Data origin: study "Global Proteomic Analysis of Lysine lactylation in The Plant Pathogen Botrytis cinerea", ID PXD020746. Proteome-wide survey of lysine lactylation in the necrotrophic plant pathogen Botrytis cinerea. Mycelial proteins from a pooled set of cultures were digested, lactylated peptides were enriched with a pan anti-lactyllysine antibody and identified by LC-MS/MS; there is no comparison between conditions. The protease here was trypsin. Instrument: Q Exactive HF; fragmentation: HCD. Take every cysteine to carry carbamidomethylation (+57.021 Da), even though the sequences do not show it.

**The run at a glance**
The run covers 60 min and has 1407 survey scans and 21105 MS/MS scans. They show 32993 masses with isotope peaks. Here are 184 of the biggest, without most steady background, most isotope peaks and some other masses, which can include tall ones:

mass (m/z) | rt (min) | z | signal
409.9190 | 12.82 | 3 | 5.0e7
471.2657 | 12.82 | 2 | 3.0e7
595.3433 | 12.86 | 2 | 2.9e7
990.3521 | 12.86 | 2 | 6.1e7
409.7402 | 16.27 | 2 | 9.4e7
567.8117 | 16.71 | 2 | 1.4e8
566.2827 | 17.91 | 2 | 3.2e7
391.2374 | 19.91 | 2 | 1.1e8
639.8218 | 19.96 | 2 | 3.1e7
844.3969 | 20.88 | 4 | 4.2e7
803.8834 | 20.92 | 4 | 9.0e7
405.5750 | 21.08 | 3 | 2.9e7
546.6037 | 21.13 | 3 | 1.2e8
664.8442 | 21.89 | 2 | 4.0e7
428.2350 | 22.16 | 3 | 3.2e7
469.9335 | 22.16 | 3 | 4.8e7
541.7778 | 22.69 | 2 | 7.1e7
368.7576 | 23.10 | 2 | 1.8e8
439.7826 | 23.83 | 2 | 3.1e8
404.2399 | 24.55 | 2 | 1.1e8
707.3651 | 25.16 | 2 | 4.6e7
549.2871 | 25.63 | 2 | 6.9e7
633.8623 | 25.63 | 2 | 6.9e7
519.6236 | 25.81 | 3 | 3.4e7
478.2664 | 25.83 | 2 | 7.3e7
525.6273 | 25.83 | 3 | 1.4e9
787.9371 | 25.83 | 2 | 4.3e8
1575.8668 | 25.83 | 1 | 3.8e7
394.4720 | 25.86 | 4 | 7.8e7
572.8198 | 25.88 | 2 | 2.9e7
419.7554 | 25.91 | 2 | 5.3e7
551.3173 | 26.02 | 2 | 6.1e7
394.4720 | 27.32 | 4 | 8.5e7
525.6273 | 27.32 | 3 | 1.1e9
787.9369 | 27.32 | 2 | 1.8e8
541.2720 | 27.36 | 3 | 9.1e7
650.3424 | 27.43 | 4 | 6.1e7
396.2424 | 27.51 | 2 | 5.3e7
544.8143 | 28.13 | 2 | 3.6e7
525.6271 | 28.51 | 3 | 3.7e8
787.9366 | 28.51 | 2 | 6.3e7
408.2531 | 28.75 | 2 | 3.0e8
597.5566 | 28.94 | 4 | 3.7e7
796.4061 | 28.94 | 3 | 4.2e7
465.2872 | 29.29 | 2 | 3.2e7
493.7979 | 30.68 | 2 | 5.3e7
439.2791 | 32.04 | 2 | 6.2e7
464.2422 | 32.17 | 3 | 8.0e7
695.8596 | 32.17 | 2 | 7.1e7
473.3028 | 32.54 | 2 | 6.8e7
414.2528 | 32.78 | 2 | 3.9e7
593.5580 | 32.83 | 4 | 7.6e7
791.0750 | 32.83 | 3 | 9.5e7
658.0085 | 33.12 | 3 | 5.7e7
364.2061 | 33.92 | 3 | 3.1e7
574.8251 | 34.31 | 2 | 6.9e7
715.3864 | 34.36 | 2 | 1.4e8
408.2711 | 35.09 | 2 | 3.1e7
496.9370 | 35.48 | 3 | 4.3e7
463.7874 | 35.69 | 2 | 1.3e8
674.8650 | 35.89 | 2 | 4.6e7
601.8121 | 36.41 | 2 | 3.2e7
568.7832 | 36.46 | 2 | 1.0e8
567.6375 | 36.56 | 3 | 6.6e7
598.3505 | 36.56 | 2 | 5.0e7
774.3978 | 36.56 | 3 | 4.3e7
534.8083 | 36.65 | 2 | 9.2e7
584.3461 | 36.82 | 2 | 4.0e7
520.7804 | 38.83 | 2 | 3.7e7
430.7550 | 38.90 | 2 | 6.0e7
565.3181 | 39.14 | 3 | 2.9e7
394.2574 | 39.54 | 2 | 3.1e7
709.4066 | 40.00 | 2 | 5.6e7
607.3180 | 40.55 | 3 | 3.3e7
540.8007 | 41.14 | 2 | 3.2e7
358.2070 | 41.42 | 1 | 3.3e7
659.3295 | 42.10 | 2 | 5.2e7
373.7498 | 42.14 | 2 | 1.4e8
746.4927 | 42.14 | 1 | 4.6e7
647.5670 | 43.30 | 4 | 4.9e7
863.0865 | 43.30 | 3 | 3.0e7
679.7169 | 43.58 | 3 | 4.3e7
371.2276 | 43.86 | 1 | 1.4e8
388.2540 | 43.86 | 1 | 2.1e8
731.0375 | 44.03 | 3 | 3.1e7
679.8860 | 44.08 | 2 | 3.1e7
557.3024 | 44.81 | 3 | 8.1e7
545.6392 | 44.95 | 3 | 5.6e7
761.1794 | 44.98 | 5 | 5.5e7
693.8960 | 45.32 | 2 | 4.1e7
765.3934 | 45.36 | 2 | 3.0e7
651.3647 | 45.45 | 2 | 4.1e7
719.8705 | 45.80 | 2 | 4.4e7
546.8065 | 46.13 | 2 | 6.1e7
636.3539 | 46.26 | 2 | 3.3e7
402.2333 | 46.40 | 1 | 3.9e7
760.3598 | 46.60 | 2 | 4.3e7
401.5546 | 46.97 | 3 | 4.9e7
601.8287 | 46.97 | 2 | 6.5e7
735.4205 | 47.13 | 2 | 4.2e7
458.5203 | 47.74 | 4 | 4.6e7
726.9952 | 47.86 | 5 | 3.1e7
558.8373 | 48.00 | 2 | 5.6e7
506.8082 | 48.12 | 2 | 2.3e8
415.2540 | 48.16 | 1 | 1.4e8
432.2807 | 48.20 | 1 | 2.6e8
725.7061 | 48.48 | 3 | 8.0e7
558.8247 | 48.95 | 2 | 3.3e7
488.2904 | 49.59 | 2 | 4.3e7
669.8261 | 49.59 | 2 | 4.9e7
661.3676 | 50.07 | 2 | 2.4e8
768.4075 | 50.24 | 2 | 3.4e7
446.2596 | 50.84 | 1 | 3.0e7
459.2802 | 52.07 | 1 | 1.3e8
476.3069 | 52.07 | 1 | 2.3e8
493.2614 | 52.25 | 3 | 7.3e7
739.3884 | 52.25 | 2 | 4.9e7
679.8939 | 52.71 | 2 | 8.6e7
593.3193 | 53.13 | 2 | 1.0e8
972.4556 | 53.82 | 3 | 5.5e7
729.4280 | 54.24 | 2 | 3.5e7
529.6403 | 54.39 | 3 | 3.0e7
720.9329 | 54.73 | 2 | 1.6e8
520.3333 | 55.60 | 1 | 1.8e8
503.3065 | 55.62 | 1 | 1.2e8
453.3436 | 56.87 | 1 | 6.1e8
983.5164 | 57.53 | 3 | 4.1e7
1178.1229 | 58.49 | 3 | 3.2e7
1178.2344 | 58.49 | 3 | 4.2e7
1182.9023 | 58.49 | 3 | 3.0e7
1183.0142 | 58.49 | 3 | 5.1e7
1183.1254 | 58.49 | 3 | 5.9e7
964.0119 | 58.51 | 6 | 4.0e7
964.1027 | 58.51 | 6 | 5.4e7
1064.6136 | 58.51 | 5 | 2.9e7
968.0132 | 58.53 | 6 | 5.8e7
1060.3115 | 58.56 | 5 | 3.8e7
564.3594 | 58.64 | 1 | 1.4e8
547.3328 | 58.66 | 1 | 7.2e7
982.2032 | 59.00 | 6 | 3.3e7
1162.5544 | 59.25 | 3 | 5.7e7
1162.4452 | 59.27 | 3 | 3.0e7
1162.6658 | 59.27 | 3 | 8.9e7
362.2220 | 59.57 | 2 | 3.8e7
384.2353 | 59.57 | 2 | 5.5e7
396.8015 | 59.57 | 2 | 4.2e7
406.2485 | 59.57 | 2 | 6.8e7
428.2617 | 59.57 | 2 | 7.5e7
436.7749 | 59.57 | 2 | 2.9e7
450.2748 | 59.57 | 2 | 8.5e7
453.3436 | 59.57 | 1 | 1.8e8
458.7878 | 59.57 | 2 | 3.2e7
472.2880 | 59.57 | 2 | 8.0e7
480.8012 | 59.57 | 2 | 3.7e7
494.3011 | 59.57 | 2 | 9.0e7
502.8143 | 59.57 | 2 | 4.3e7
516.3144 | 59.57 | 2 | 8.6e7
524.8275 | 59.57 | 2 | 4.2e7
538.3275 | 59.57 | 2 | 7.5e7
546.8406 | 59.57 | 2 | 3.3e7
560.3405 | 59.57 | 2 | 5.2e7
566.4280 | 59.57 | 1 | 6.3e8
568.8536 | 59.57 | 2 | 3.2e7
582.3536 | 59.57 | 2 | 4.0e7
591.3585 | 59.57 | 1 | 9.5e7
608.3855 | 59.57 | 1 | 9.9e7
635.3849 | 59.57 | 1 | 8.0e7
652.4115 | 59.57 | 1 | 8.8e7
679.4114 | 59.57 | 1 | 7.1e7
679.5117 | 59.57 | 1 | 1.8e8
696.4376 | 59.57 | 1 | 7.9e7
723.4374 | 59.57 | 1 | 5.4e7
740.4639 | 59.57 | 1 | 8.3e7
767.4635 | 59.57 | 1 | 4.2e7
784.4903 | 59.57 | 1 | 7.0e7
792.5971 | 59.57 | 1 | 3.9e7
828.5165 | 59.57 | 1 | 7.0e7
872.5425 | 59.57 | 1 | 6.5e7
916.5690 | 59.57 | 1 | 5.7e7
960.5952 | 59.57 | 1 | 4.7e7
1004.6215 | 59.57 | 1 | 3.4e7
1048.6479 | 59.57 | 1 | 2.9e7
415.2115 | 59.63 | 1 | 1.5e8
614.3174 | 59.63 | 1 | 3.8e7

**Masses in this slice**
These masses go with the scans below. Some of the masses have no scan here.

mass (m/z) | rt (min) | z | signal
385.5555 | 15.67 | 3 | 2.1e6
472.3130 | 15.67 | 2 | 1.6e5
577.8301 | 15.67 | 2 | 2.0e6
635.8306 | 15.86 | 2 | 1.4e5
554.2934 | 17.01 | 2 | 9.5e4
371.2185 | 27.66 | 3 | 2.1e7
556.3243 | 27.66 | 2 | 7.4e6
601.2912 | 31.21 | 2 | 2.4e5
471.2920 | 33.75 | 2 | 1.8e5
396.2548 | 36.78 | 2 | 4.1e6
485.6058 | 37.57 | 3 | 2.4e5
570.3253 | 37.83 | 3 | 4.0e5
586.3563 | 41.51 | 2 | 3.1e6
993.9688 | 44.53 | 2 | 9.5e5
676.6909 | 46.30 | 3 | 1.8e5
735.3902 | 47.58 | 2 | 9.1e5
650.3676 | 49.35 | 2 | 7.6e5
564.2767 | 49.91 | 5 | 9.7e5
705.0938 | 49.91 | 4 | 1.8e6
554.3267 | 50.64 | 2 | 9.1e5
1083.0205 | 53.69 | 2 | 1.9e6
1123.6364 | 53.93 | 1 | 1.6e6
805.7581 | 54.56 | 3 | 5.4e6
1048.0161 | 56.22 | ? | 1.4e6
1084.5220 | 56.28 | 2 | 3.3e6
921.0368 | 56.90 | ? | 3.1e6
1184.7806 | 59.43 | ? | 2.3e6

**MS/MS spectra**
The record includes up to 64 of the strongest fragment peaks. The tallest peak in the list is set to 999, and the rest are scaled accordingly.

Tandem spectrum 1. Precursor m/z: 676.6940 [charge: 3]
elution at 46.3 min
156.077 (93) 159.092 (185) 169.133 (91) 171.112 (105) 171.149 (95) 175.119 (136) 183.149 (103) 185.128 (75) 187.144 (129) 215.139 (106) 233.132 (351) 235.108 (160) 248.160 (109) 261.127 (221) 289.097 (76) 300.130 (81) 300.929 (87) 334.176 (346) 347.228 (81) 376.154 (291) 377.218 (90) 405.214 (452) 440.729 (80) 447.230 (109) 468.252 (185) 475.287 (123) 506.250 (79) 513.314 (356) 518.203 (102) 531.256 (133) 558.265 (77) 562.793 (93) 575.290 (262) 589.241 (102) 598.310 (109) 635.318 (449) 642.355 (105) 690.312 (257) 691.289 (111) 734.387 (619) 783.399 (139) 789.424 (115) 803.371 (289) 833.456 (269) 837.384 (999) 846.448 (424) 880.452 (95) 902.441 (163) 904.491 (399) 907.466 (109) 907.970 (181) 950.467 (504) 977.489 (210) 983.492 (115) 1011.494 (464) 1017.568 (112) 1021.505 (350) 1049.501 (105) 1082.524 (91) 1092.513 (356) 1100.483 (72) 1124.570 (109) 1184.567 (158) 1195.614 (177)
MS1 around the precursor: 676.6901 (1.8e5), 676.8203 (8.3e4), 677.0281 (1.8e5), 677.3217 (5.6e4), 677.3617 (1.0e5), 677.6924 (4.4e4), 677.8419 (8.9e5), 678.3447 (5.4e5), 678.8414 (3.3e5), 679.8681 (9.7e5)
Peak annotations: y(2)+ +TK = 248.160 | y(3)+ +V = 347.228 | y(5)+ +GA = 475.287 | y(6)+ +C = 635.318 | y(7)+ +V = 734.387 | y(8)+ +V = 833.456 | y(9)+ +A = 904.491 | y(10)+ +L = 1017.568 | y(17)++ = 907.466 | b(2)+ +LT = 215.139 | b(7)+ = 783.399 | b(8)+ +P = 880.452 | b(8)++ = 440.729 | b(9)+ +M = 1011.494 | b(9)++ = 506.250 | b(10)+ +L = 1124.570 | b(10)++ = 562.793 | b(11)+ +A = 1195.614 | b(11)++ = 598.310 | a(2)+ = 187.144 | a(9)+ = 983.492 | CGA internal = 289.097 | y(17)++ M+1 = 907.970
Proposed sequence: LTAERPDPMLAVVCGAVTK, 99%

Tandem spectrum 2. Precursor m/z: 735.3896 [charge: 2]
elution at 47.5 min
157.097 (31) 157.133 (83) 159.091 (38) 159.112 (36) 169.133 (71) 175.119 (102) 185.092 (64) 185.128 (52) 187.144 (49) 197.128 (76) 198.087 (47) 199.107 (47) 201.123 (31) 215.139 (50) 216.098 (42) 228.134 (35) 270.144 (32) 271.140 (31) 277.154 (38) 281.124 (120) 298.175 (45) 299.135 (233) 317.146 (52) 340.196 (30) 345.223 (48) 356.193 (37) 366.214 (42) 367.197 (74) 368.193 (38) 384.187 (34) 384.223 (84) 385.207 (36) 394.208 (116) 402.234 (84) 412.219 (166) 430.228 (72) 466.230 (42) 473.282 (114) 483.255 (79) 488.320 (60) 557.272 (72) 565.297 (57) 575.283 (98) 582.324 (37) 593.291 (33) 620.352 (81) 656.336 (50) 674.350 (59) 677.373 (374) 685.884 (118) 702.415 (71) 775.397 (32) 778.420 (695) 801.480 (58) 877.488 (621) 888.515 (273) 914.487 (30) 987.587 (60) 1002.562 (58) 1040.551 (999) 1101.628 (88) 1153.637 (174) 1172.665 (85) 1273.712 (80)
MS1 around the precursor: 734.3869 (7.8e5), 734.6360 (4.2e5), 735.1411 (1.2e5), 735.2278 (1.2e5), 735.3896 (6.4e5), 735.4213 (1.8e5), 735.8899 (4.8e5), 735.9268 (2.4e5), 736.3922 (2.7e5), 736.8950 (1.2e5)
Peak annotations: y(1)+ +R = 175.119 | y(3)+ +GI = 345.223 | y(5)+ +GA = 473.282 | y(6)+ +F = 620.352 | y(7)+ +G = 677.373 | y(8)+ +T = 778.420 | y(9)+ +V = 877.488 | y(10)+ +Y = 1040.551 | y(11)+ +L = 1153.637 | b(3)+ +GGT = 216.098 | b(4)+ +T = 317.146 | b(5)+ +L = 430.228 | b(6)+ +Y = 593.291 | b(3)-H2O+ = 198.087 | b(4)-H2O+ = 299.135 | b(5)-H2O+ = 412.219 | b(6)-H2O+ = 575.283 | b(7)-H2O+ = 674.350 | b(8)-H2O+ = 775.397 | a(5)+ = 402.234 | a(6)+ = 565.297 | TL-CO internal = 187.144 | VT internal = 201.123 | TL internal = 215.139 | LY internal = 277.154
Proposed sequence: GGTTLYVTGFGAGIR, 99%
Another precursor seems to contribute: VPTANVSVVDLTVR, charge 2, m/z 735.42; its peaks: b(2)+ = 197.128 | b(3)+ = 298.175 | b(5)+ = 483.255 | y(4)+ = 488.320 | b(6)+ = 582.324 | y(6)+ = 702.415 | y(7)+ = 801.480 | y(8)+ = 888.515 | y(9)+ = 987.587 | y(10)+ = 1101.628 | y(11)+ = 1172.665 | y(12)+ = 1273.712

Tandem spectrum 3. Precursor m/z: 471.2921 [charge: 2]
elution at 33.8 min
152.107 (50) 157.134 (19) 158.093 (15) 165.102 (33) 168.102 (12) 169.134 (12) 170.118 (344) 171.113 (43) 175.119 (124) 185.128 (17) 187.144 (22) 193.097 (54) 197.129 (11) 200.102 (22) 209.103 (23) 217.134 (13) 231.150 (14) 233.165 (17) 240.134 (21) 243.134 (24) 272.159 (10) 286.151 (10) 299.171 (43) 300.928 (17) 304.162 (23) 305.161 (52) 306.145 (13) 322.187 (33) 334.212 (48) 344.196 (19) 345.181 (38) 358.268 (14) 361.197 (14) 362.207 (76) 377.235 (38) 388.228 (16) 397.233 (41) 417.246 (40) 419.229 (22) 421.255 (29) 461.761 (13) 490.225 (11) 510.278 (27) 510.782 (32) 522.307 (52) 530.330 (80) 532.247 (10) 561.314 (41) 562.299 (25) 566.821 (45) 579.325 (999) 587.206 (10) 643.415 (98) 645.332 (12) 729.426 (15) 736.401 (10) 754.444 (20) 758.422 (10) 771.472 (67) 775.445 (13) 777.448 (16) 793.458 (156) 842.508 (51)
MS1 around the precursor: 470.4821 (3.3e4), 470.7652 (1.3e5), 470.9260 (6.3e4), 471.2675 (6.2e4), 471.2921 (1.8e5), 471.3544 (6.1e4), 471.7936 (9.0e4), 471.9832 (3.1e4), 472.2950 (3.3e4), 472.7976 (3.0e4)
Peak annotations: y(1)+ +R = 175.119 | y(2)+ +E = 304.162 | y(3)+ +L = 417.246 | y(4)+ +I = 530.330 | y(5)+ +L = 643.415 | y(6)+ +Q = 771.472 | y(7)+ +A = 842.508 | b(2)+ +VA = 171.113 | b(3)+ +Q = 299.171 | y(1)-NH3+ = 158.093 | y(2)-H2O+ = 286.151 | y(6)-NH3+ = 754.444 | y(6)-H2O++ = 377.235
Proposed sequence: VAQLILER, 99%

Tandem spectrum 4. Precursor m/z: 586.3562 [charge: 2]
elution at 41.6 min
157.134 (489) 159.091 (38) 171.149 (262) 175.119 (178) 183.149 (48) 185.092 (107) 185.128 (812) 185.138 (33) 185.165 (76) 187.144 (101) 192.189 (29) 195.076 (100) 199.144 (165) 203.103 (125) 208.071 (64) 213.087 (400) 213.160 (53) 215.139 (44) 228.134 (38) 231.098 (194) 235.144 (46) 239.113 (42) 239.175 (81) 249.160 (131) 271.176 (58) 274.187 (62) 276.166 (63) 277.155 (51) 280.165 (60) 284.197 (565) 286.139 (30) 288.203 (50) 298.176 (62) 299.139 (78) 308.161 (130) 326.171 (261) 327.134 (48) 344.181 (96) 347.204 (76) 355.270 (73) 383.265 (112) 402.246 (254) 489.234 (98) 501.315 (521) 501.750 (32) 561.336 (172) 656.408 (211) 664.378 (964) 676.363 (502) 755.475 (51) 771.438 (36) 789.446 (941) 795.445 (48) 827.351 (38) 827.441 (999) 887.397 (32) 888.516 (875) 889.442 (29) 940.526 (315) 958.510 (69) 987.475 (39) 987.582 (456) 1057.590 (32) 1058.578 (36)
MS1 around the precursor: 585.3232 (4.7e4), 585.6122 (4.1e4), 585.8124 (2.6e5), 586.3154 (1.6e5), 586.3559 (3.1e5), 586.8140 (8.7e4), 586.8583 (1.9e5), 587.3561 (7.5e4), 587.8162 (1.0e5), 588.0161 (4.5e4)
Peak annotations: y(1)+ +R = 175.119 | y(2)+ +T = 276.166 | y(3)+ +A = 347.204 | y(4)+ +K(+86.04) = 561.336 | y(5)+ +D = 676.363 | y(6)+ +I = 789.446 | y(7)+ +V = 888.516 | y(8)+ +V = 987.582 | b(2)+ +AL = 185.128 | b(3)+ +V = 284.197 | b(4)+ +V = 383.265 | y(6)-H2O+ = 771.438 | a(2)+ = 157.134 | a(4)+ = 355.270 | VV-CO internal = 171.149 | LV-CO internal = 185.165 | VV internal = 199.144 | LV internal = 213.160
Proposed sequence: ALVVIDK(+86.04)ATR, 90%

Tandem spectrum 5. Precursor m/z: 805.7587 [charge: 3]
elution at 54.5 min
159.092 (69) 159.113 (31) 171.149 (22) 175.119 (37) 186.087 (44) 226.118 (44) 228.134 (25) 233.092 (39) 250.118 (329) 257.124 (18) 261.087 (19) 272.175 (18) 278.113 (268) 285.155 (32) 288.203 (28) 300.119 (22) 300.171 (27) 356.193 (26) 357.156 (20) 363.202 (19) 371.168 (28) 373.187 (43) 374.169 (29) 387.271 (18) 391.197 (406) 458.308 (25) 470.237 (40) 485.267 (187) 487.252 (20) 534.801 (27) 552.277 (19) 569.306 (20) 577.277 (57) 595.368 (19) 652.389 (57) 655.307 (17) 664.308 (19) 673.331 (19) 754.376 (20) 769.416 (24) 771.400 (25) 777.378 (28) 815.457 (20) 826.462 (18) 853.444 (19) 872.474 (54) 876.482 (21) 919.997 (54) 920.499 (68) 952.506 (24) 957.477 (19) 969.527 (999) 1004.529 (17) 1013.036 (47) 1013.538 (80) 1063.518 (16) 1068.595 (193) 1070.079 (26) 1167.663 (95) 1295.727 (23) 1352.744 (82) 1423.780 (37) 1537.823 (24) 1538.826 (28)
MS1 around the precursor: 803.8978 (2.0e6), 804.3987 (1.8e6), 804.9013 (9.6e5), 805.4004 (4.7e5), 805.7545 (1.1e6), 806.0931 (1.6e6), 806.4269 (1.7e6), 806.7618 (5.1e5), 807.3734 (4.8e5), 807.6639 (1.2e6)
Peak annotations: y(1)+ +R = 175.119 | y(2)+ +L = 288.203 | y(3)+ +V = 387.271 | y(4)+ +A = 458.308 | y(5)+ +H = 595.368 | y(6)+ +G = 652.389 | y(7)+ +Y = 815.457 | y(8)+ +G = 872.474 | y(9)+ +P = 969.527 | y(9)++ = 485.267 | y(10)+ +V = 1068.595 | y(10)++ = 534.801 | y(11)+ +V = 1167.663 | y(12)+ +Q = 1295.727 | y(13)+ +G = 1352.744 | y(14)+ +A = 1423.780 | y(15)+ +N = 1537.823 | y(15)++ = 769.416 | y(17)++ +TL = 876.482 | y(18)++ +S = 919.997 | y(19)++ +W = 1013.036 | b(2)+ +NY = 278.113 | b(3)+ +L = 391.197 | b(4)+ +W = 577.277 | b(5)+ +S = 664.308 | b(9)+ = 1063.518 | y(9)-NH3+ = 952.506 | y(19)-NH3++ = 1004.529 | b(2)-NH3+ = 261.087 | b(3)-H2O+ = 373.187 | b(3)-NH3+ = 374.169 | a(2)+ = 250.118 | a(3)+ = 363.202 | NA internal = 186.087 | LN internal = 228.134 | AGQ internal = 257.124 | LW-CO internal = 272.175 | GQV internal = 285.155 | LW internal = 300.171 | LNAG internal = 356.193 | NAGQ internal = 371.168 | imm W = 159.092 | y(18)++ M+1 = 920.499 | y(19)++ M+1 = 1013.538 | y(15)+ M+1 = 1538.826
Proposed sequence: NYLWSTLNAGQVVPGYGHAVLR, 99%

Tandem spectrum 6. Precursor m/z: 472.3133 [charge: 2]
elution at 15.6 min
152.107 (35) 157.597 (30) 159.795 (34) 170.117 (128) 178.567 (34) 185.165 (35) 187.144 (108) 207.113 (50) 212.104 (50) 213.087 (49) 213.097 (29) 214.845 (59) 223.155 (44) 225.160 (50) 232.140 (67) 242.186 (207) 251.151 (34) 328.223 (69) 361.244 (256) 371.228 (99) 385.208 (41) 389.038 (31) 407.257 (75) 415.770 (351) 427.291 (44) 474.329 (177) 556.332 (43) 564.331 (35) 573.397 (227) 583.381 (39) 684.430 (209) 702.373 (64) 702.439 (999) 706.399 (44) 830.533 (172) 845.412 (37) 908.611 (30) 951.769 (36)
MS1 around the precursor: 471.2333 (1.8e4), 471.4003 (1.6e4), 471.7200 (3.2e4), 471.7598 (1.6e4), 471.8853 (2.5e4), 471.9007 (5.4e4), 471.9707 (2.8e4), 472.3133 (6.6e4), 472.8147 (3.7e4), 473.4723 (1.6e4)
Peak annotations: y(3)+ +TIK = 361.244 | y(4)+ +L = 474.329 | y(5)+ +V = 573.397 | y(6)+ +E = 702.439 | y(7)+ +K = 830.533 | y(7)++ = 415.770 | b(2)+ +LK = 242.186 | b(3)+ +E = 371.228 | b(5)+ +VL = 583.381 | b(6)+ +T = 684.430 | y(7)-NH3++ = 407.257 | b(2)-NH3+ = 225.160 | LTI internal = 328.223 | VLTI internal = 427.291
Proposed sequence: LKEVLTIK, 99%

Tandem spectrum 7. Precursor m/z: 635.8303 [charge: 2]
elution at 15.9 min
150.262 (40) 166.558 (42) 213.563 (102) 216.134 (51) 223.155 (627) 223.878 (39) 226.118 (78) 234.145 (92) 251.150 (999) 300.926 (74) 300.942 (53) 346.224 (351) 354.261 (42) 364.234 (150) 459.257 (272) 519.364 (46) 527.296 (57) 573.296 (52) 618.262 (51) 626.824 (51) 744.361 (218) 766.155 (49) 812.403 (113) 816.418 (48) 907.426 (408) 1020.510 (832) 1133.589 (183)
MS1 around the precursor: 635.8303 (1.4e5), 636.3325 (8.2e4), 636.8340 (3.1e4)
Peak annotations: y(2)+ +SK = 234.145 | y(4)+ +PQ = 459.257 | y(5)+ +N = 573.296 | y(7)+ +GN = 744.361 | y(8)+ +Y = 907.426 | y(9)+ +L = 1020.510 | y(10)+ +L = 1133.589 | b(2)+ +HL = 251.150 | b(3)+ +L = 364.234 | b(4)+ +Y = 527.296 | b(7)+ +GNN = 812.403 | y(2)-H2O+ = 216.134 | b(3)-H2O+ = 346.224 | a(2)+ = 223.155 | p-H2O++ = 626.824 | PQ internal = 226.118
Proposed sequence: HLLYGNNPQSK, 99%

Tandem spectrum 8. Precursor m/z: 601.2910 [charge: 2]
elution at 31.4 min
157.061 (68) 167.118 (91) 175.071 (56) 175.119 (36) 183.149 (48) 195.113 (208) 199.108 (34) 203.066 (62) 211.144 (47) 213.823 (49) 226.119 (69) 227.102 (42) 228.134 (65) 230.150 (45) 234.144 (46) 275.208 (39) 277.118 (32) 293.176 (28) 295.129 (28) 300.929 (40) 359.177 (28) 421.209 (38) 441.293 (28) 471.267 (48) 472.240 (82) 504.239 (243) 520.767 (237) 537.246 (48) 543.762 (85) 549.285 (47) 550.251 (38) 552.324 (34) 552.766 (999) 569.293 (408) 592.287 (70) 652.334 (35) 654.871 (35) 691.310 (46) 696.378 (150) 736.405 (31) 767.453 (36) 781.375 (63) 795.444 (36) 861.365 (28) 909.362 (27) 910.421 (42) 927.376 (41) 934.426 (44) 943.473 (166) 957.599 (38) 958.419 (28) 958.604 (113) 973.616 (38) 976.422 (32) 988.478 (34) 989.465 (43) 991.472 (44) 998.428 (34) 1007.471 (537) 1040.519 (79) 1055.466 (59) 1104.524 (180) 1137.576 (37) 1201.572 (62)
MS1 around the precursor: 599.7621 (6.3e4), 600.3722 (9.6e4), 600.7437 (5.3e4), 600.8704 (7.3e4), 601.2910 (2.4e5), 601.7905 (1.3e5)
Peak annotations: y(2)+ +KK = 275.208 | y(5)+ +EM(+15.99)T = 652.334 | y(6)+ +E = 781.375 | y(7)+ +E = 910.421 | y(8)+ +P = 1007.471 | y(8)++ = 504.239 | y(9)+ +P = 1104.524 | y(9)++ = 552.766 | b(2)+ +PP = 195.113 | b(4)+ +PE = 421.209 | b(5)+ +E = 550.251 | b(8)+ +EM(+15.99)T = 927.376 | b(9)+ +K = 1055.466 | y(8)-CH4SO+ = 943.473 | y(8)-H2O+ = 989.465 | y(8)-CH4SO++ = 472.240 | y(9)-CH4SO+ = 1040.519 | y(9)-CH4SO++ = 520.767 | y(9)-H2O++ = 543.762 | b(8)-H2O+ = 909.362 | b(9)-CH4SO+ = 991.472 | a(2)+ = 167.118 | p-CH4SO++ = 569.293 | p-H2O++ = 592.287 | p+ = 1201.572 | PE-CO internal = 199.108 | PE internal = 227.102 | TK internal = 230.150
Proposed sequence: PPPEEEM(+15.99)TKK, 99%

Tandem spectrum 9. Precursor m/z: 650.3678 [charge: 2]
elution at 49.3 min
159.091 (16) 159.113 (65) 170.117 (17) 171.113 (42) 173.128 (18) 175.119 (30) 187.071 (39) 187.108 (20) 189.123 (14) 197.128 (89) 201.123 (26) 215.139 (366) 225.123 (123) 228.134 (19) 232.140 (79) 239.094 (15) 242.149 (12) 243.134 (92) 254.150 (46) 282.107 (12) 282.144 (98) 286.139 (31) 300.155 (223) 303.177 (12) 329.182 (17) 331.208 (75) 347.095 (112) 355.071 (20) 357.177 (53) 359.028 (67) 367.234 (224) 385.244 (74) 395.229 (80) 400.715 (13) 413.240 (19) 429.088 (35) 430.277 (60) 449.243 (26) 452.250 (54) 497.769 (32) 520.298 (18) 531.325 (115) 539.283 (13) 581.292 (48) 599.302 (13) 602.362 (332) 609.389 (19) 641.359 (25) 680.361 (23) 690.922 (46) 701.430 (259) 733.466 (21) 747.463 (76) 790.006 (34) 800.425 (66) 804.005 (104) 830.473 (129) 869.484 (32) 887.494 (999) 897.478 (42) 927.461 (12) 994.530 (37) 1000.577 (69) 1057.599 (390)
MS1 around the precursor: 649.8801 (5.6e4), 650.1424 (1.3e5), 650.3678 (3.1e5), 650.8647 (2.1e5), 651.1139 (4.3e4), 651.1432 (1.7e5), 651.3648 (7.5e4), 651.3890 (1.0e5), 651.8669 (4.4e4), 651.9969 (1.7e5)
Peak annotations: y(1)+ +R = 175.119 | y(2)+ +G = 232.140 | y(3)+ +V = 331.208 | y(4)+ +V = 430.277 | y(5)+ +T = 531.325 | y(6)+ +A = 602.362 | y(7)+ +V = 701.430 | y(8)+ +E = 830.473 | y(9)+ +G = 887.494 | y(10)+ +I = 1000.577 | y(11)+ +G = 1057.599 | b(2)+ +EI = 243.134 | b(3)+ +G = 300.155 | b(4)+ +I = 413.240 | b(6)+ +GE = 599.302 | y(9)-H2O+ = 869.484 | y(11)-H2O++ = 520.298 | b(2)-H2O+ = 225.123 | b(3)-H2O+ = 282.144 | b(4)-H2O+ = 395.229 | b(5)-H2O+ = 452.250 | b(6)-H2O+ = 581.292 | b(7)-H2O+ = 680.361 | a(2)+ = 215.139 | a(4)+ = 385.244 | p-H2O++ = 641.359 | IG internal = 171.113 | TV-CO internal = 173.128 | GE internal = 187.071 | TV internal = 201.123 | GIG internal = 228.134 | GEV internal = 286.139 | GIGE internal = 357.177
Proposed sequence: EIGIGEVATVVGR, 99%

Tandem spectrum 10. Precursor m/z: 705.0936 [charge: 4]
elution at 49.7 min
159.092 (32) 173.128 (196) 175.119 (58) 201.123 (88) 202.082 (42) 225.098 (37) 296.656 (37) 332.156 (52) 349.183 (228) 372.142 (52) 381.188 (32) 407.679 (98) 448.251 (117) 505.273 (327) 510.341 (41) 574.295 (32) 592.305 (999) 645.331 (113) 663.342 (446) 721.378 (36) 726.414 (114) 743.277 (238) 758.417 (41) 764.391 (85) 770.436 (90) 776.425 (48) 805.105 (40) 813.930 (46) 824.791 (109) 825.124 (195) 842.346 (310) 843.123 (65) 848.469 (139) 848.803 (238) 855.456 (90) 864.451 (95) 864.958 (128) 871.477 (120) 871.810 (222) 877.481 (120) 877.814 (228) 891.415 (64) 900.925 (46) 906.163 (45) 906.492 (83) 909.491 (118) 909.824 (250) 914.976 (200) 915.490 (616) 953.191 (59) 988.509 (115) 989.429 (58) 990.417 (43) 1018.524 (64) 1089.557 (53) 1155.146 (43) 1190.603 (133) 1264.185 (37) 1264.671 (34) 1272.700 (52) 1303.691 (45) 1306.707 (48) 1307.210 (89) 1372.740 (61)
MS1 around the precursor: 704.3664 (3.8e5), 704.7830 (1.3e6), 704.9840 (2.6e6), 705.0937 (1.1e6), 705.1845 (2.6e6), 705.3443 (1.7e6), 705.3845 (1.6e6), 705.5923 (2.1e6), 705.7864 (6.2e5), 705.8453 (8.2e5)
Peak annotations: y(4)+ = 510.341 | y(6)+ +SE = 726.414 | y(7)+ +E = 855.456 | y(8)+ +Y = 1018.524 | y(9)+ +A = 1089.557 | y(10)+ +T = 1190.603 | y(11)+ +I = 1303.691 | y(13)++ +SH = 764.391 | y(14)++ +V = 813.930 | y(15)++ +T = 864.451 | y(16)++ +T = 914.976 | y(17)++ +F = 988.509 | b(4)+ = 381.188 | b(7)+ +SCD = 743.277 | b(7)++ = 372.142 | b(8)+ +V = 842.346 | b(17)-H2O++ = 891.415 | y(15)++ M+1 = 864.958
Proposed sequence: AATHSCDVFTTVSHITAYESEHLLK, 99%

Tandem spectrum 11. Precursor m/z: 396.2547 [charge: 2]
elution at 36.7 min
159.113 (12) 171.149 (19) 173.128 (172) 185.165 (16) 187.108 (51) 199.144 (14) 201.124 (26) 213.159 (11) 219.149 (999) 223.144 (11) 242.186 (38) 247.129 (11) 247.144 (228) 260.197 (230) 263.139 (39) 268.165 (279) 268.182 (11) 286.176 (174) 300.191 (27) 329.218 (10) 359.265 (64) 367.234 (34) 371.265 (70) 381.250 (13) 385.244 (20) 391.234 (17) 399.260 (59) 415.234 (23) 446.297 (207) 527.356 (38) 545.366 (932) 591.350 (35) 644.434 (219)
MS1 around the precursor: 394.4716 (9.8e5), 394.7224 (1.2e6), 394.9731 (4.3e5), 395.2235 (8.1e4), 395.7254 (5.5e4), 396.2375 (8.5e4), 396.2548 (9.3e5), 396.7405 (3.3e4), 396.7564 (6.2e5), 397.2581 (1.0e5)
Peak annotations: y(2)+ +IK = 260.197 | y(3)+ +V = 359.265 | y(4)+ +S = 446.297 | y(5)+ +V = 545.366 | y(6)+ +V = 644.434 | b(2)+ +FV = 247.144 | y(2)-H2O+ = 242.186 | y(5)-H2O+ = 527.356 | b(4)-H2O+ = 415.234 | a(2)+ = 219.149 | VS-CO internal = 159.113 | VV-CO internal = 171.149 | VI-CO internal = 185.165 | VS internal = 187.108 | VV internal = 199.144 | VI internal = 213.159 | VVS-H2O internal = 268.165 | VVS internal = 286.176 | SVI internal = 300.191 | VVSV internal = 385.244 | VSVI internal = 399.260
Proposed sequence: FVVSVIK, 45% / FVVSVLK, 45%
The sequence fits with Ile and with Leu.

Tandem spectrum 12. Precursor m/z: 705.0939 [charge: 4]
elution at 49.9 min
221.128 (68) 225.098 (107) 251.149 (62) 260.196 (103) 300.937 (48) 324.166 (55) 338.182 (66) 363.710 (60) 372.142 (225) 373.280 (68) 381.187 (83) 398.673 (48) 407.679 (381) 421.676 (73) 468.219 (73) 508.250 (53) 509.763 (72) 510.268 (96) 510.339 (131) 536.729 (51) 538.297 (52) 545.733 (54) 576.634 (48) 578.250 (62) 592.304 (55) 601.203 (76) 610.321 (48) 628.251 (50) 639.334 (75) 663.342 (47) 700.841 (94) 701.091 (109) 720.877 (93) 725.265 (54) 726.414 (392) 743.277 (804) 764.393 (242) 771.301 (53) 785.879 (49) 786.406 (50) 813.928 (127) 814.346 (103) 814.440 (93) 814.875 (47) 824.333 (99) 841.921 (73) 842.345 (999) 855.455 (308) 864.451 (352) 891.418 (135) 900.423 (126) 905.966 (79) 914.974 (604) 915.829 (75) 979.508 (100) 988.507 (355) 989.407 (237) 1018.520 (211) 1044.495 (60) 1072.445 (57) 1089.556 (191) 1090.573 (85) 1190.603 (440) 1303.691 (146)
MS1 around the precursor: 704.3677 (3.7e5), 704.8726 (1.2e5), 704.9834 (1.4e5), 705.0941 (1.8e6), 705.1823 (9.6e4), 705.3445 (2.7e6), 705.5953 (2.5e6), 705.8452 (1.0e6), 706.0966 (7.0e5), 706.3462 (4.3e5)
Same precursor as scan 10 and at about the same time. The peaks in common include scan 10's y(9)+, y(10)+, y(11)+, y(13)++, y(14)++, y(15)++, y(16)++ and y(17)++.
Peak annotations: y(2)+ +LK = 260.196 | y(3)+ +L = 373.280 | y(4)+ +H = 510.339 | y(6)+ +SE = 726.414 | y(6)++ = 363.710 | y(7)+ +E = 855.455 | y(8)+ +Y = 1018.520 | y(8)++ = 509.763 | y(9)+ +A = 1089.556 | y(10)+ +T = 1190.603 | y(11)+ +I = 1303.691 | y(12)++ +H = 720.877 | y(13)++ +S = 764.393 | y(14)++ +V = 813.928 | y(15)++ +T = 864.451 | y(15)+++ = 576.634 | y(16)++ +T = 914.974 | y(16)+++ = 610.321 | y(17)++ +F = 988.507 | b(4)+ = 381.187 | b(5)+ +S = 468.219 | b(6)+ +C = 628.251 | b(7)+ +D = 743.277 | b(7)++ = 372.142 | b(8)+ +V = 842.345 | b(8)++ = 421.676 | b(9)+ +F = 989.407 | b(10)++ +T = 545.733 | b(17)++ = 900.423 | y(16)-H2O++ = 905.966 | y(17)-H2O++ = 979.508 | b(7)-H2O+ = 725.265 | b(8)-H2O+ = 824.333 | b(10)-H2O+ = 1072.445 | b(10)-H2O++ = 536.729 | b(17)-H2O++ = 891.418 | a(8)+ = 814.346 | p-NH3++++ = 700.841 | HS internal = 225.098 | HI internal = 251.149 | VSH internal = 324.166 | SHI internal = 338.182 | p-NH3++++ M+1 = 701.091
Proposed sequence: AATHSCDVFTTVSHITAYESEHLLK, 99%

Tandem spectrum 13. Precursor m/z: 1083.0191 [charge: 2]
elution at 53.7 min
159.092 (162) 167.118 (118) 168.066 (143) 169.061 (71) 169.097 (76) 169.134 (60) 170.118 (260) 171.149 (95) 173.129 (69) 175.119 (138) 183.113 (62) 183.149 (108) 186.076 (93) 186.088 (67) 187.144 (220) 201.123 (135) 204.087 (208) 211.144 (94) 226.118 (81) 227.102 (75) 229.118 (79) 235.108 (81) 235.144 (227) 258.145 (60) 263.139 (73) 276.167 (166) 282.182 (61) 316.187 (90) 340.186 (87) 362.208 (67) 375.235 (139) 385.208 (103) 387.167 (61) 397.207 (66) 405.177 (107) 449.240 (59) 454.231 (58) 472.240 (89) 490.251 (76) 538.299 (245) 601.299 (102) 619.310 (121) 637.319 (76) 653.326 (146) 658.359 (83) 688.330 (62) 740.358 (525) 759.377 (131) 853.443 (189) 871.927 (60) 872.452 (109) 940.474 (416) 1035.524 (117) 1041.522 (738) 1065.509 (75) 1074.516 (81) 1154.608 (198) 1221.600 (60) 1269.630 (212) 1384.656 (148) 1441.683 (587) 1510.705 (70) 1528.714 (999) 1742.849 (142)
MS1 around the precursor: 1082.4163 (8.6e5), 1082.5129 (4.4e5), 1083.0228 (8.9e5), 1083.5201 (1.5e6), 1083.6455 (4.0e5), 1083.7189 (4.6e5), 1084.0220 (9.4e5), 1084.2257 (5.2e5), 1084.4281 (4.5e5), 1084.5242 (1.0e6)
Peak annotations: y(1)+ +R = 175.119 | y(2)+ +T = 276.167 | y(3)+ +V = 375.235 | y(4)+ +Y = 538.299 | y(5)+ +D = 653.326 | y(6)+ +S = 740.358 | y(7)+ +L = 853.443 | y(8)+ +S = 940.474 | y(9)+ +T = 1041.522 | y(10)+ +I = 1154.608 | y(11)+ +D = 1269.630 | y(12)+ +D = 1384.656 | y(13)+ +G = 1441.683 | y(14)+ +S = 1528.714 | y(15)+ +K(+86.04) = 1742.849 | y(15)++ = 871.927 | b(2)+ +FS = 235.108 | b(5)+ +STK(+86.04) = 637.319 | y(14)-H2O+ = 1510.705 | b(4)-H2O+ = 405.177 | b(5)-H2O+ = 619.310 | SL-CO internal = 173.129 | SL-H2O internal = 183.113 | SL internal = 201.123 | DI internal = 229.118 | YV-CO internal = 235.144 | YV internal = 263.139 | TK(+86.04) internal = 316.187 | SSTK(+86.04) internal = 490.251
Proposed sequence: FSSTK(+86.04)SGDDITSLSDYVTR, 90%

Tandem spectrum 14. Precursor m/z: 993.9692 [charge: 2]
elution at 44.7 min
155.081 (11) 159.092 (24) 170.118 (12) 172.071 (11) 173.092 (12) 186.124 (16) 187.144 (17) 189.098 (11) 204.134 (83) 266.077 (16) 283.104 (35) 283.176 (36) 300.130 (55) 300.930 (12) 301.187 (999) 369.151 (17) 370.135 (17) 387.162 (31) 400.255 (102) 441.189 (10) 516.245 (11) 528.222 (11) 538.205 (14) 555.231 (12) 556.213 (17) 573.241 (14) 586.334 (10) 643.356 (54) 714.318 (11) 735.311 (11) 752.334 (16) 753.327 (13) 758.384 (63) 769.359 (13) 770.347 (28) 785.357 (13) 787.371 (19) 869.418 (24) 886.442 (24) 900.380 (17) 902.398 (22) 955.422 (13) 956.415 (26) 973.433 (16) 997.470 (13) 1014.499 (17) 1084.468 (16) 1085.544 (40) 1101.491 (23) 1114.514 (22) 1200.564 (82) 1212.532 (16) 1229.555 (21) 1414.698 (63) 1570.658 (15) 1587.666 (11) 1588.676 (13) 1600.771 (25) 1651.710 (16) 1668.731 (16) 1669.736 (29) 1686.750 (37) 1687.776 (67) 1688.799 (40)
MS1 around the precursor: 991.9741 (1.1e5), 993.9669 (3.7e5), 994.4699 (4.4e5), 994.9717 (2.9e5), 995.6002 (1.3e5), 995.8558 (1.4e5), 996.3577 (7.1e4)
Peak annotations: y(2)+ +GK = 204.134 | y(3)+ +P = 301.187 | y(4)+ +V = 400.255 | y(5)+ +W = 586.334 | y(6)+ +G = 643.356 | y(7)+ +D = 758.384 | y(8)+ +Q = 886.442 | y(9)+ +Q = 1014.499 | y(10)+ +A = 1085.544 | y(11)+ +D = 1200.564 | y(12)+ +K(+86.04) = 1414.698 | y(13)+ +W = 1600.771 | b(2)+ +NG = 172.071 | b(3)+ +Q = 300.130 | b(4)+ +S = 387.162 | b(5)+ +W = 573.241 | b(6)+ +K(+86.04) = 787.371 | b(7)+ +D = 902.398 | b(8)+ +A = 973.433 | b(9)+ +Q = 1101.491 | b(10)+ +Q = 1229.555 | b(14)+ = 1686.750 | y(2)-H2O+ = 186.124 | y(3)-H2O+ = 283.176 | y(8)-NH3+ = 869.418 | y(9)-NH3+ = 997.470 | b(3)-NH3+ = 283.104 | b(4)-H2O+ = 369.151 | b(4)-NH3+ = 370.135 | b(5)-H2O+ = 555.231 | b(5)-NH3+ = 556.213 | b(6)-H2O+ = 769.359 | b(6)-NH3+ = 770.347 | b(8)-H2O+ = 955.422 | b(8)-NH3+ = 956.415 | b(9)-NH3+ = 1084.468 | b(10)-NH3+ = 1212.532 | b(13)-NH3+ = 1570.658 | b(14)-H2O+ = 1668.731 | b(14)-NH3+ = 1669.736 | PG internal = 155.081 | WK(+86.04)D internal = 516.245 | imm W = 159.092
Proposed sequence: NGQSWK(+86.04)DAQQDGWVPGK, 90%

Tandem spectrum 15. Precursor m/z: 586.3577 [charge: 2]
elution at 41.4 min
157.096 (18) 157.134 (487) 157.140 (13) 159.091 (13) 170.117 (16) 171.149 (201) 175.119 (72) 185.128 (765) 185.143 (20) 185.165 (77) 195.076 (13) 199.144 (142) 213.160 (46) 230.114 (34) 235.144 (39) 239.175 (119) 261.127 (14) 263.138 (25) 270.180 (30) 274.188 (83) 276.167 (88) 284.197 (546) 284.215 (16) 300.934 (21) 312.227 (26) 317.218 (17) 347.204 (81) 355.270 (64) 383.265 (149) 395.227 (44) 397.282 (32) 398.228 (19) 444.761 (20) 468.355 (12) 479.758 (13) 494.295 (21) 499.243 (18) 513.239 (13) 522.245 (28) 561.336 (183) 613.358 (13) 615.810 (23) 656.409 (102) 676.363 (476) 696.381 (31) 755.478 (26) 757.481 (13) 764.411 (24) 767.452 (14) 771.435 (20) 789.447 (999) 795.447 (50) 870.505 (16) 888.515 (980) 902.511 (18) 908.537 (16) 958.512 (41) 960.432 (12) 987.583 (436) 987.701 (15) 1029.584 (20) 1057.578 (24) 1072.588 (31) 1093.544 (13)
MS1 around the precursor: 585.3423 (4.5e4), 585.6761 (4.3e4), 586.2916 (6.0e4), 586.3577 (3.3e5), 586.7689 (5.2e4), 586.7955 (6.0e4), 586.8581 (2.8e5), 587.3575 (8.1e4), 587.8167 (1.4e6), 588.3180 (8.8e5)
Same precursor as scan 4 and at about the same time. Shared peaks include scan 4's y(1)+, y(2)+, y(3)+, y(4)+, y(5)+, y(6)+, y(7)+ and y(8)+.
Peak annotations: y(1)+ +R = 175.119 | y(2)+ +T = 276.167 | y(3)+ +A = 347.204 | y(4)+ +K(+86.04) = 561.336 | y(5)+ +D = 676.363 | y(6)+ +I = 789.447 | y(6)++ = 395.227 | y(7)+ +V = 888.515 | y(7)++ = 444.761 | y(8)+ +V = 987.583 | y(8)++ = 494.295 | b(2)+ +AL = 185.128 | b(3)+ +V = 284.197 | b(4)+ +V = 383.265 | y(6)-H2O+ = 771.435 | y(7)-H2O+ = 870.505 | a(2)+ = 157.134 | a(4)+ = 355.270 | VV-CO internal = 171.149 | LV-CO internal = 185.165 | VV internal = 199.144 | LV internal = 213.160 | LVV internal = 312.227
Proposed sequence: ALVVIDK(+86.04)ATR, 90%

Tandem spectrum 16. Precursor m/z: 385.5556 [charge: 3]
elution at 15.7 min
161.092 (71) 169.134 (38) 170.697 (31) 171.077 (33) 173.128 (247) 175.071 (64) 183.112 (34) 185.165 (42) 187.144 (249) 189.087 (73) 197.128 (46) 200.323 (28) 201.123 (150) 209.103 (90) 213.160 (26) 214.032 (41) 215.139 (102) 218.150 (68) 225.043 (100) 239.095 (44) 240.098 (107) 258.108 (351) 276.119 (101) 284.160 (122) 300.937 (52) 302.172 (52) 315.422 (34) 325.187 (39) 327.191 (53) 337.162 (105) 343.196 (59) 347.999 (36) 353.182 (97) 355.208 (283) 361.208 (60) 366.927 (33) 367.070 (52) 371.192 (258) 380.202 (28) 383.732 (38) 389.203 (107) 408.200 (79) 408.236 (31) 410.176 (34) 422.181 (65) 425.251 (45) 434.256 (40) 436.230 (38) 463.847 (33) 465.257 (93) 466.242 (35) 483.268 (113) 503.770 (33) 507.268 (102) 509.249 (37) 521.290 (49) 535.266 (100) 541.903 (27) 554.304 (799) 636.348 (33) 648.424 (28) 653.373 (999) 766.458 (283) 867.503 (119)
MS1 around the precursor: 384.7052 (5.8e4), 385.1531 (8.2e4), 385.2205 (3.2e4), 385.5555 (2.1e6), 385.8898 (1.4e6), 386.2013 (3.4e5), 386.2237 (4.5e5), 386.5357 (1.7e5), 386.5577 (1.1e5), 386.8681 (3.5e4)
Peak annotations: y(2)+ +AK = 218.150 | y(3)+ +H = 355.208 | y(4)+ +Q = 483.268 | y(5)+ +A = 554.304 | y(6)+ +V = 653.373 | y(6)++ = 327.191 | y(7)+ +I = 766.458 | y(7)++ = 383.732 | y(8)+ +T = 867.503 | y(8)++ = 434.256 | y(10)++ +SS = 521.290 | b(2)+ +IS = 201.123 | b(4)+ +ST = 389.203 | y(4)-H2O+ = 465.257 | y(4)-NH3+ = 466.242 | y(6)-NH3+ = 636.348 | y(8)-H2O++ = 425.251 | b(2)-H2O+ = 183.112 | b(4)-H2O+ = 371.192 | a(2)+ = 173.128 | a(4)+ = 361.208 | ST-CO internal = 161.092 | ST-H2O internal = 171.077 | SS internal = 175.071 | IV-CO internal = 185.165 | TI-CO internal = 187.144 | ST internal = 189.087 | TI-H2O internal = 197.128 | HA internal = 209.103 | IV internal = 213.160 | TI internal = 215.139 | SST-H2O internal = 258.108 | SST internal = 276.119 | STI-H2O internal = 284.160 | STI internal = 302.172 | AQH internal = 337.162 | AQHA internal = 408.200 | VAQH internal = 436.230
Proposed sequence: ISSTIVAQHAK, 99%

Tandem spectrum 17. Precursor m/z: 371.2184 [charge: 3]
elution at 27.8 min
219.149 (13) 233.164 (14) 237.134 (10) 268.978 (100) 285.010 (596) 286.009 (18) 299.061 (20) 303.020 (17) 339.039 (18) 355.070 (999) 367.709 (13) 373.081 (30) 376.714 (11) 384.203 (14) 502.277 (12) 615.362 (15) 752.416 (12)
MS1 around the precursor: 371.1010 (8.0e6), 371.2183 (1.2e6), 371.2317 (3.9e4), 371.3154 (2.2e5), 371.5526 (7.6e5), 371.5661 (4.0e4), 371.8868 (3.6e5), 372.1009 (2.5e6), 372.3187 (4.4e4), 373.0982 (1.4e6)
Peak annotations: y(4)+ = 502.277 | y(5)+ +I = 615.362 | y(6)+ +H = 752.416 | y(6)++ = 376.714 | a(2)+ = 233.164
Proposed sequence: LFVHIFAHK, 90%

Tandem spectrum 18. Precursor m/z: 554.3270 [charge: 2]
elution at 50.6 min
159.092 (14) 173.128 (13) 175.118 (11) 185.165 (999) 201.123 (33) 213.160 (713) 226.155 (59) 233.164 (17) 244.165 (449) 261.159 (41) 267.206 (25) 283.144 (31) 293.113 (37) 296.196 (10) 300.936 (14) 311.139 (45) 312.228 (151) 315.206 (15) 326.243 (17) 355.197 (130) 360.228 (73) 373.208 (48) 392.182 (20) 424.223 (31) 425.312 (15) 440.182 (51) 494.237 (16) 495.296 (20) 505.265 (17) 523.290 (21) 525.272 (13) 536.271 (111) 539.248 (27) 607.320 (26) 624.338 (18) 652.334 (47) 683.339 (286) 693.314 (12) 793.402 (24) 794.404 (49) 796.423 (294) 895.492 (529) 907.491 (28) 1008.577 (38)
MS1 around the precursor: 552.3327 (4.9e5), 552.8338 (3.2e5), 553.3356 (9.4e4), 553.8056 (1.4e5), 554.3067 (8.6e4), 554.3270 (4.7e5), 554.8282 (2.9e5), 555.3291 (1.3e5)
Peak annotations: y(2)+ +PK = 244.165 | y(3)+ +E = 373.208 | y(4)+ +Y = 536.271 | y(5)+ +F = 683.339 | y(6)+ +L = 796.423 | y(7)+ +V = 895.492 | y(8)+ +I = 1008.577 | b(2)+ +VI = 213.160 | b(3)+ +V = 312.228 | b(4)+ +L = 425.312 | y(2)-H2O+ = 226.155 | y(3)-H2O+ = 355.197 | a(2)+ = 185.165 | LF-CO internal = 233.164 | LF internal = 261.159 | FY-CO internal = 283.144 | YE internal = 293.113 | FY internal = 311.139 | IVL internal = 326.243 | VLF internal = 360.228 | LFY internal = 424.223 | FYE internal = 440.182 | VLFY internal = 523.290
Proposed sequence: VIVLFYEPK, 99%

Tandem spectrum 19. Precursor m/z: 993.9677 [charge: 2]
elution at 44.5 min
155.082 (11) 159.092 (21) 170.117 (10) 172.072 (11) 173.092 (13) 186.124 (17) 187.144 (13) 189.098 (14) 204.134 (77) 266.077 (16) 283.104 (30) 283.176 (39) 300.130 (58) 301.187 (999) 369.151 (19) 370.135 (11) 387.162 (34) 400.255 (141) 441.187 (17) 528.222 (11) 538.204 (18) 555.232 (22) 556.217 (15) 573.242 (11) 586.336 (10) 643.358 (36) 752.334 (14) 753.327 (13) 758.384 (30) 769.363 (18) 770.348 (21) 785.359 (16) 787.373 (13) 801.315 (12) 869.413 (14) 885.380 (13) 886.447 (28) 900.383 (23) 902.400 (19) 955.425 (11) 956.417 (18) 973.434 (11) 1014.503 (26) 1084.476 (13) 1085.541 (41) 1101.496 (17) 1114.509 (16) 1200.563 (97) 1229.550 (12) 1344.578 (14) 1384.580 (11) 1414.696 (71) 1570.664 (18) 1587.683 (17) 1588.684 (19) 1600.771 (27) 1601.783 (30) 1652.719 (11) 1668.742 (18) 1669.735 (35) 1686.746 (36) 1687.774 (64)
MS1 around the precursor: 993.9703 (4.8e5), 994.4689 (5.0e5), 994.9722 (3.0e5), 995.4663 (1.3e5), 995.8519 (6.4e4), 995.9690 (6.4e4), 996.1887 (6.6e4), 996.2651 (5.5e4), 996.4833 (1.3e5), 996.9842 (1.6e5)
The same precursor as scan 14 and at about the same time. Shared peaks include scan 14's y(6)+, y(7)+, y(8)+, y(9)+, y(10)+, y(11)+, y(12)+ and y(13)+.
Peak annotations: y(2)+ +GK = 204.134 | y(3)+ +P = 301.187 | y(4)+ +V = 400.255 | y(5)+ +W = 586.336 | y(6)+ +G = 643.358 | y(7)+ +D = 758.384 | y(8)+ +Q = 886.447 | y(9)+ +Q = 1014.503 | y(10)+ +A = 1085.541 | y(11)+ +D = 1200.563 | y(12)+ +K(+86.04) = 1414.696 | y(13)+ +W = 1600.771 | b(2)+ +NG = 172.072 | b(3)+ +Q = 300.130 | b(4)+ +S = 387.162 | b(5)+ +W = 573.242 | b(6)+ +K(+86.04) = 787.373 | b(7)+ +D = 902.400 | b(8)+ +A = 973.434 | b(9)+ +Q = 1101.496 | b(10)+ +Q = 1229.550 | b(11)+ +D = 1344.578 | b(13)+ +GW = 1587.683 | b(14)+ +V = 1686.746 | y(2)-H2O+ = 186.124 | y(3)-H2O+ = 283.176 | y(8)-NH3+ = 869.413 | b(3)-NH3+ = 283.104 | b(4)-H2O+ = 369.151 | b(4)-NH3+ = 370.135 | b(5)-H2O+ = 555.232 | b(5)-NH3+ = 556.217 | b(6)-H2O+ = 769.363 | b(6)-NH3+ = 770.348 | b(7)-NH3+ = 885.380 | b(8)-H2O+ = 955.425 | b(8)-NH3+ = 956.417 | b(9)-NH3+ = 1084.476 | b(12)-NH3+ = 1384.580 | b(13)-NH3+ = 1570.664 | b(14)-H2O+ = 1668.742 | b(14)-NH3+ = 1669.735 | PG internal = 155.082 | imm W = 159.092 | b(13)+ M+1 = 1588.684 | y(13)+ M+1 = 1601.783
Proposed sequence: NGQSWK(+86.04)DAQQDGWVPGK, 90%

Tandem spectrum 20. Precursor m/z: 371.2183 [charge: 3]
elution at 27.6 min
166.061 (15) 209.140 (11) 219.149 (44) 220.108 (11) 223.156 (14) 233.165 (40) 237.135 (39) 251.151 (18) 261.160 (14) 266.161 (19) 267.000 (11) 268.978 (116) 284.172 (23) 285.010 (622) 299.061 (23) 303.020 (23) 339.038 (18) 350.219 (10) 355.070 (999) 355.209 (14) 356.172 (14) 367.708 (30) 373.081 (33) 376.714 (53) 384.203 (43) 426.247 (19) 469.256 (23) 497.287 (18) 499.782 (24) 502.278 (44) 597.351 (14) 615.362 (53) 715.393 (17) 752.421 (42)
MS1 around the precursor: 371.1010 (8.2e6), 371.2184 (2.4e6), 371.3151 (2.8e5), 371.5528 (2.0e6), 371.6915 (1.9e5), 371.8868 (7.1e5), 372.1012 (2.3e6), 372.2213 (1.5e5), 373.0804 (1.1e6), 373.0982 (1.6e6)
The same precursor as scan 17 and at about the same time. Recurring here: that scan's y(4)+, y(5)+, y(6)+ and y(6)++.
Peak annotations: y(2)+ +HK = 284.172 | y(3)+ +A = 355.209 | y(4)+ +F = 502.278 | y(5)+ +I = 615.362 | y(6)+ +H = 752.421 | y(6)++ = 376.714 | y(7)++ +V = 426.247 | y(8)++ +F = 499.782 | b(2)+ +LF = 261.160 | b(4)+ +VH = 497.287 | y(2)-H2O+ = 266.161 | a(2)+ = 233.165
Proposed sequence: LFVHIFAHK, 90%

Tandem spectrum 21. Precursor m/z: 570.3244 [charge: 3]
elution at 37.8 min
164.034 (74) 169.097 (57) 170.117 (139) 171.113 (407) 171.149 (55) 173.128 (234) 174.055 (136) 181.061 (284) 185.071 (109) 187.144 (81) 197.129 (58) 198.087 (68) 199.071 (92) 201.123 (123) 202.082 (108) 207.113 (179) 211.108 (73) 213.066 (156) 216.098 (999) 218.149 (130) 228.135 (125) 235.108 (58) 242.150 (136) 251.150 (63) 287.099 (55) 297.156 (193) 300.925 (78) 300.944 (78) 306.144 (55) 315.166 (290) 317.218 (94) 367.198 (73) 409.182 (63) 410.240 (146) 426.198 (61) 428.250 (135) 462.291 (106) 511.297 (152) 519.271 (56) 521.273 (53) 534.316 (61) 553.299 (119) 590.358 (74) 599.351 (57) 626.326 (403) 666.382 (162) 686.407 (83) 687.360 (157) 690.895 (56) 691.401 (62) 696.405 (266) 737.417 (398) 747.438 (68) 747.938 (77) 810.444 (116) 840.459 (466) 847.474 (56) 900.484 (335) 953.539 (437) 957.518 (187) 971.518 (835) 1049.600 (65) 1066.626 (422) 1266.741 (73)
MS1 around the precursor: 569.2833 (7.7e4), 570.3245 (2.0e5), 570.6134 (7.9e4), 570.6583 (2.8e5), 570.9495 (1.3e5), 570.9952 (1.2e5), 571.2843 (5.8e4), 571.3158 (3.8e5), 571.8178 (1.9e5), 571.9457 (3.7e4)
Peak annotations: y(2)+ +AK = 218.149 | y(3)+ +V = 317.218 | y(5)+ +GH = 511.297 | y(6)+ +D = 626.326 | y(7)+ +K(+86.04) = 840.459 | y(8)+ +L = 953.539 | y(9)+ +L = 1066.626 | y(10)++ +I = 590.358 | y(11)+ +S = 1266.741 | y(12)++ +N = 690.895 | y(13)++ +I = 747.438 | b(2)+ +SQ = 216.098 | y(2)-NH3+ = 201.123 | y(9)-NH3+ = 1049.600 | b(2)-H2O+ = 198.087 | b(2)-NH3+ = 199.071 | b(4)-NH3+ = 426.198 | INS-H2O internal = 297.156 | INS internal = 315.166 | DGHV internal = 409.182 | INSI internal = 428.250 | y(12)++ M+1 = 691.401 | y(13)++ M+1 = 747.938
Proposed sequence: SQINSILLK(+86.04)DGHVAK, 90%

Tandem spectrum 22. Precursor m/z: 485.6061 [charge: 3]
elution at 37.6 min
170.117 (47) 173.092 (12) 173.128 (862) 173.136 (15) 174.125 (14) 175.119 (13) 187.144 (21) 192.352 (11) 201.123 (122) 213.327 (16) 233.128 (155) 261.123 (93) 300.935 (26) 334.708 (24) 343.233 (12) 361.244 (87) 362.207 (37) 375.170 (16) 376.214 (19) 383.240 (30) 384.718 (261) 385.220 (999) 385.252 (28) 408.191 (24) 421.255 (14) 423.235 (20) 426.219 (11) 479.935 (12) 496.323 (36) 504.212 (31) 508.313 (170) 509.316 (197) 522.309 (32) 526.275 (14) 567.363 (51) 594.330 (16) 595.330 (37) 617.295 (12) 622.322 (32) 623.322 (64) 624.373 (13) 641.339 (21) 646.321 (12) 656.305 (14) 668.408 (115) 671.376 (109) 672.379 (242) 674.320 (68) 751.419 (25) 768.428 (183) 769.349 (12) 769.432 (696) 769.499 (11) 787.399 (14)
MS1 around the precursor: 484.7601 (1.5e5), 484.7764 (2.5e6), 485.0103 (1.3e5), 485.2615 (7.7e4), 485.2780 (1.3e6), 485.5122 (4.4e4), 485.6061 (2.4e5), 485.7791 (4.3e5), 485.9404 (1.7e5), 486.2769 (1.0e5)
Peak annotations: y(3)+ +HVK = 383.240 | y(4)+ +L = 496.323 | y(5)+ +A = 567.363 | y(6)+ +T = 668.408 | y(6)++ = 334.708 | b(2)+ +CK(+86.04) = 375.170 | b(3)+ +E = 504.212 | b(4)+ +L = 617.295 | b(5)+ +G = 674.320 | b(6)+ +I = 787.399 | b(5)-H2O+ = 656.305 | a(5)+ = 646.321 | p-NH3+++ = 479.935
Proposed sequence: CK(+86.04)ELGITALHVK, 40%

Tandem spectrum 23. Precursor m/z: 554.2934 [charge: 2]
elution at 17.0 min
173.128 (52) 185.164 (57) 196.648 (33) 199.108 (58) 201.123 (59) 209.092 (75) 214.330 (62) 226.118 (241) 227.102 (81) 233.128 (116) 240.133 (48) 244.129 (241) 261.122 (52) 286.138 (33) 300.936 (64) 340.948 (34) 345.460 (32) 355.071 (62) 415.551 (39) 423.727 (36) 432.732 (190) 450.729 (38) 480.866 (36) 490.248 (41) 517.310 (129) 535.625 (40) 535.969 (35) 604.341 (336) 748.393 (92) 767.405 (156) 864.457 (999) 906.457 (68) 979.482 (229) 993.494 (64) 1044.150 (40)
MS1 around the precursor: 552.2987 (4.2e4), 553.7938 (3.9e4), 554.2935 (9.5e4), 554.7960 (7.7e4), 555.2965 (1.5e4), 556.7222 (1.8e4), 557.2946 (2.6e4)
Peak annotations: y(5)+ = 517.310 | y(6)+ +S = 604.341 | y(7)+ +Y = 767.405 | y(8)+ +P = 864.457 | y(8)++ = 432.732 | y(9)+ +D = 979.482 | y(9)++ = 490.248 | b(2)+ +KD = 244.129 | y(8)-H2O++ = 423.727 | b(2)-H2O+ = 226.118 | b(2)-NH3+ = 227.102 | PY-CO internal = 233.128 | PY internal = 261.122
Proposed sequence: KDPYSGATLR, 90%

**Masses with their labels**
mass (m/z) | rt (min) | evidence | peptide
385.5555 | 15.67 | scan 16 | ISSTIVAQHAK
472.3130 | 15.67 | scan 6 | LKEVLTIK
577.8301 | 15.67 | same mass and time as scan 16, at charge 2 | ISSTIVAQHAK
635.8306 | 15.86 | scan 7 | HLLYGNNPQSK
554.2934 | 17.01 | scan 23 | KDPYSGATLR
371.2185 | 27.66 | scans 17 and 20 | LFVHIFAHK
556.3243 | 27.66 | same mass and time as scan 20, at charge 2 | LFVHIFAHK
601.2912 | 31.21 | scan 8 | PPPEEEM(+15.99)TKK
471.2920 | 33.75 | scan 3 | VAQLILER
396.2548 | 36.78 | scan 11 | FVVSVIK (I or L uncertain)
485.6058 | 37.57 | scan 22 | CK(+86.04)ELGITALHVK (only a guess)
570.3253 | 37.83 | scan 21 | SQINSILLK(+86.04)DGHVAK
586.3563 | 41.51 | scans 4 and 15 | ALVVIDK(+86.04)ATR
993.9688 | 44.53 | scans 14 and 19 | NGQSWK(+86.04)DAQQDGWVPGK
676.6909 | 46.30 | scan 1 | LTAERPDPMLAVVCGAVTK
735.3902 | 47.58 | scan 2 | GGTTLYVTGFGAGIR
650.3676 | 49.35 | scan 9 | EIGIGEVATVVGR
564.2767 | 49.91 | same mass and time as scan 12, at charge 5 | AATHSCDVFTTVSHITAYESEHLLK
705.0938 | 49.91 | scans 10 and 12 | AATHSCDVFTTVSHITAYESEHLLK
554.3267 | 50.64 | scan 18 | VIVLFYEPK
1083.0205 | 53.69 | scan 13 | FSSTK(+86.04)SGDDITSLSDYVTR
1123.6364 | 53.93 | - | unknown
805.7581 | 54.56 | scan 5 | NYLWSTLNAGQVVPGYGHAVLR
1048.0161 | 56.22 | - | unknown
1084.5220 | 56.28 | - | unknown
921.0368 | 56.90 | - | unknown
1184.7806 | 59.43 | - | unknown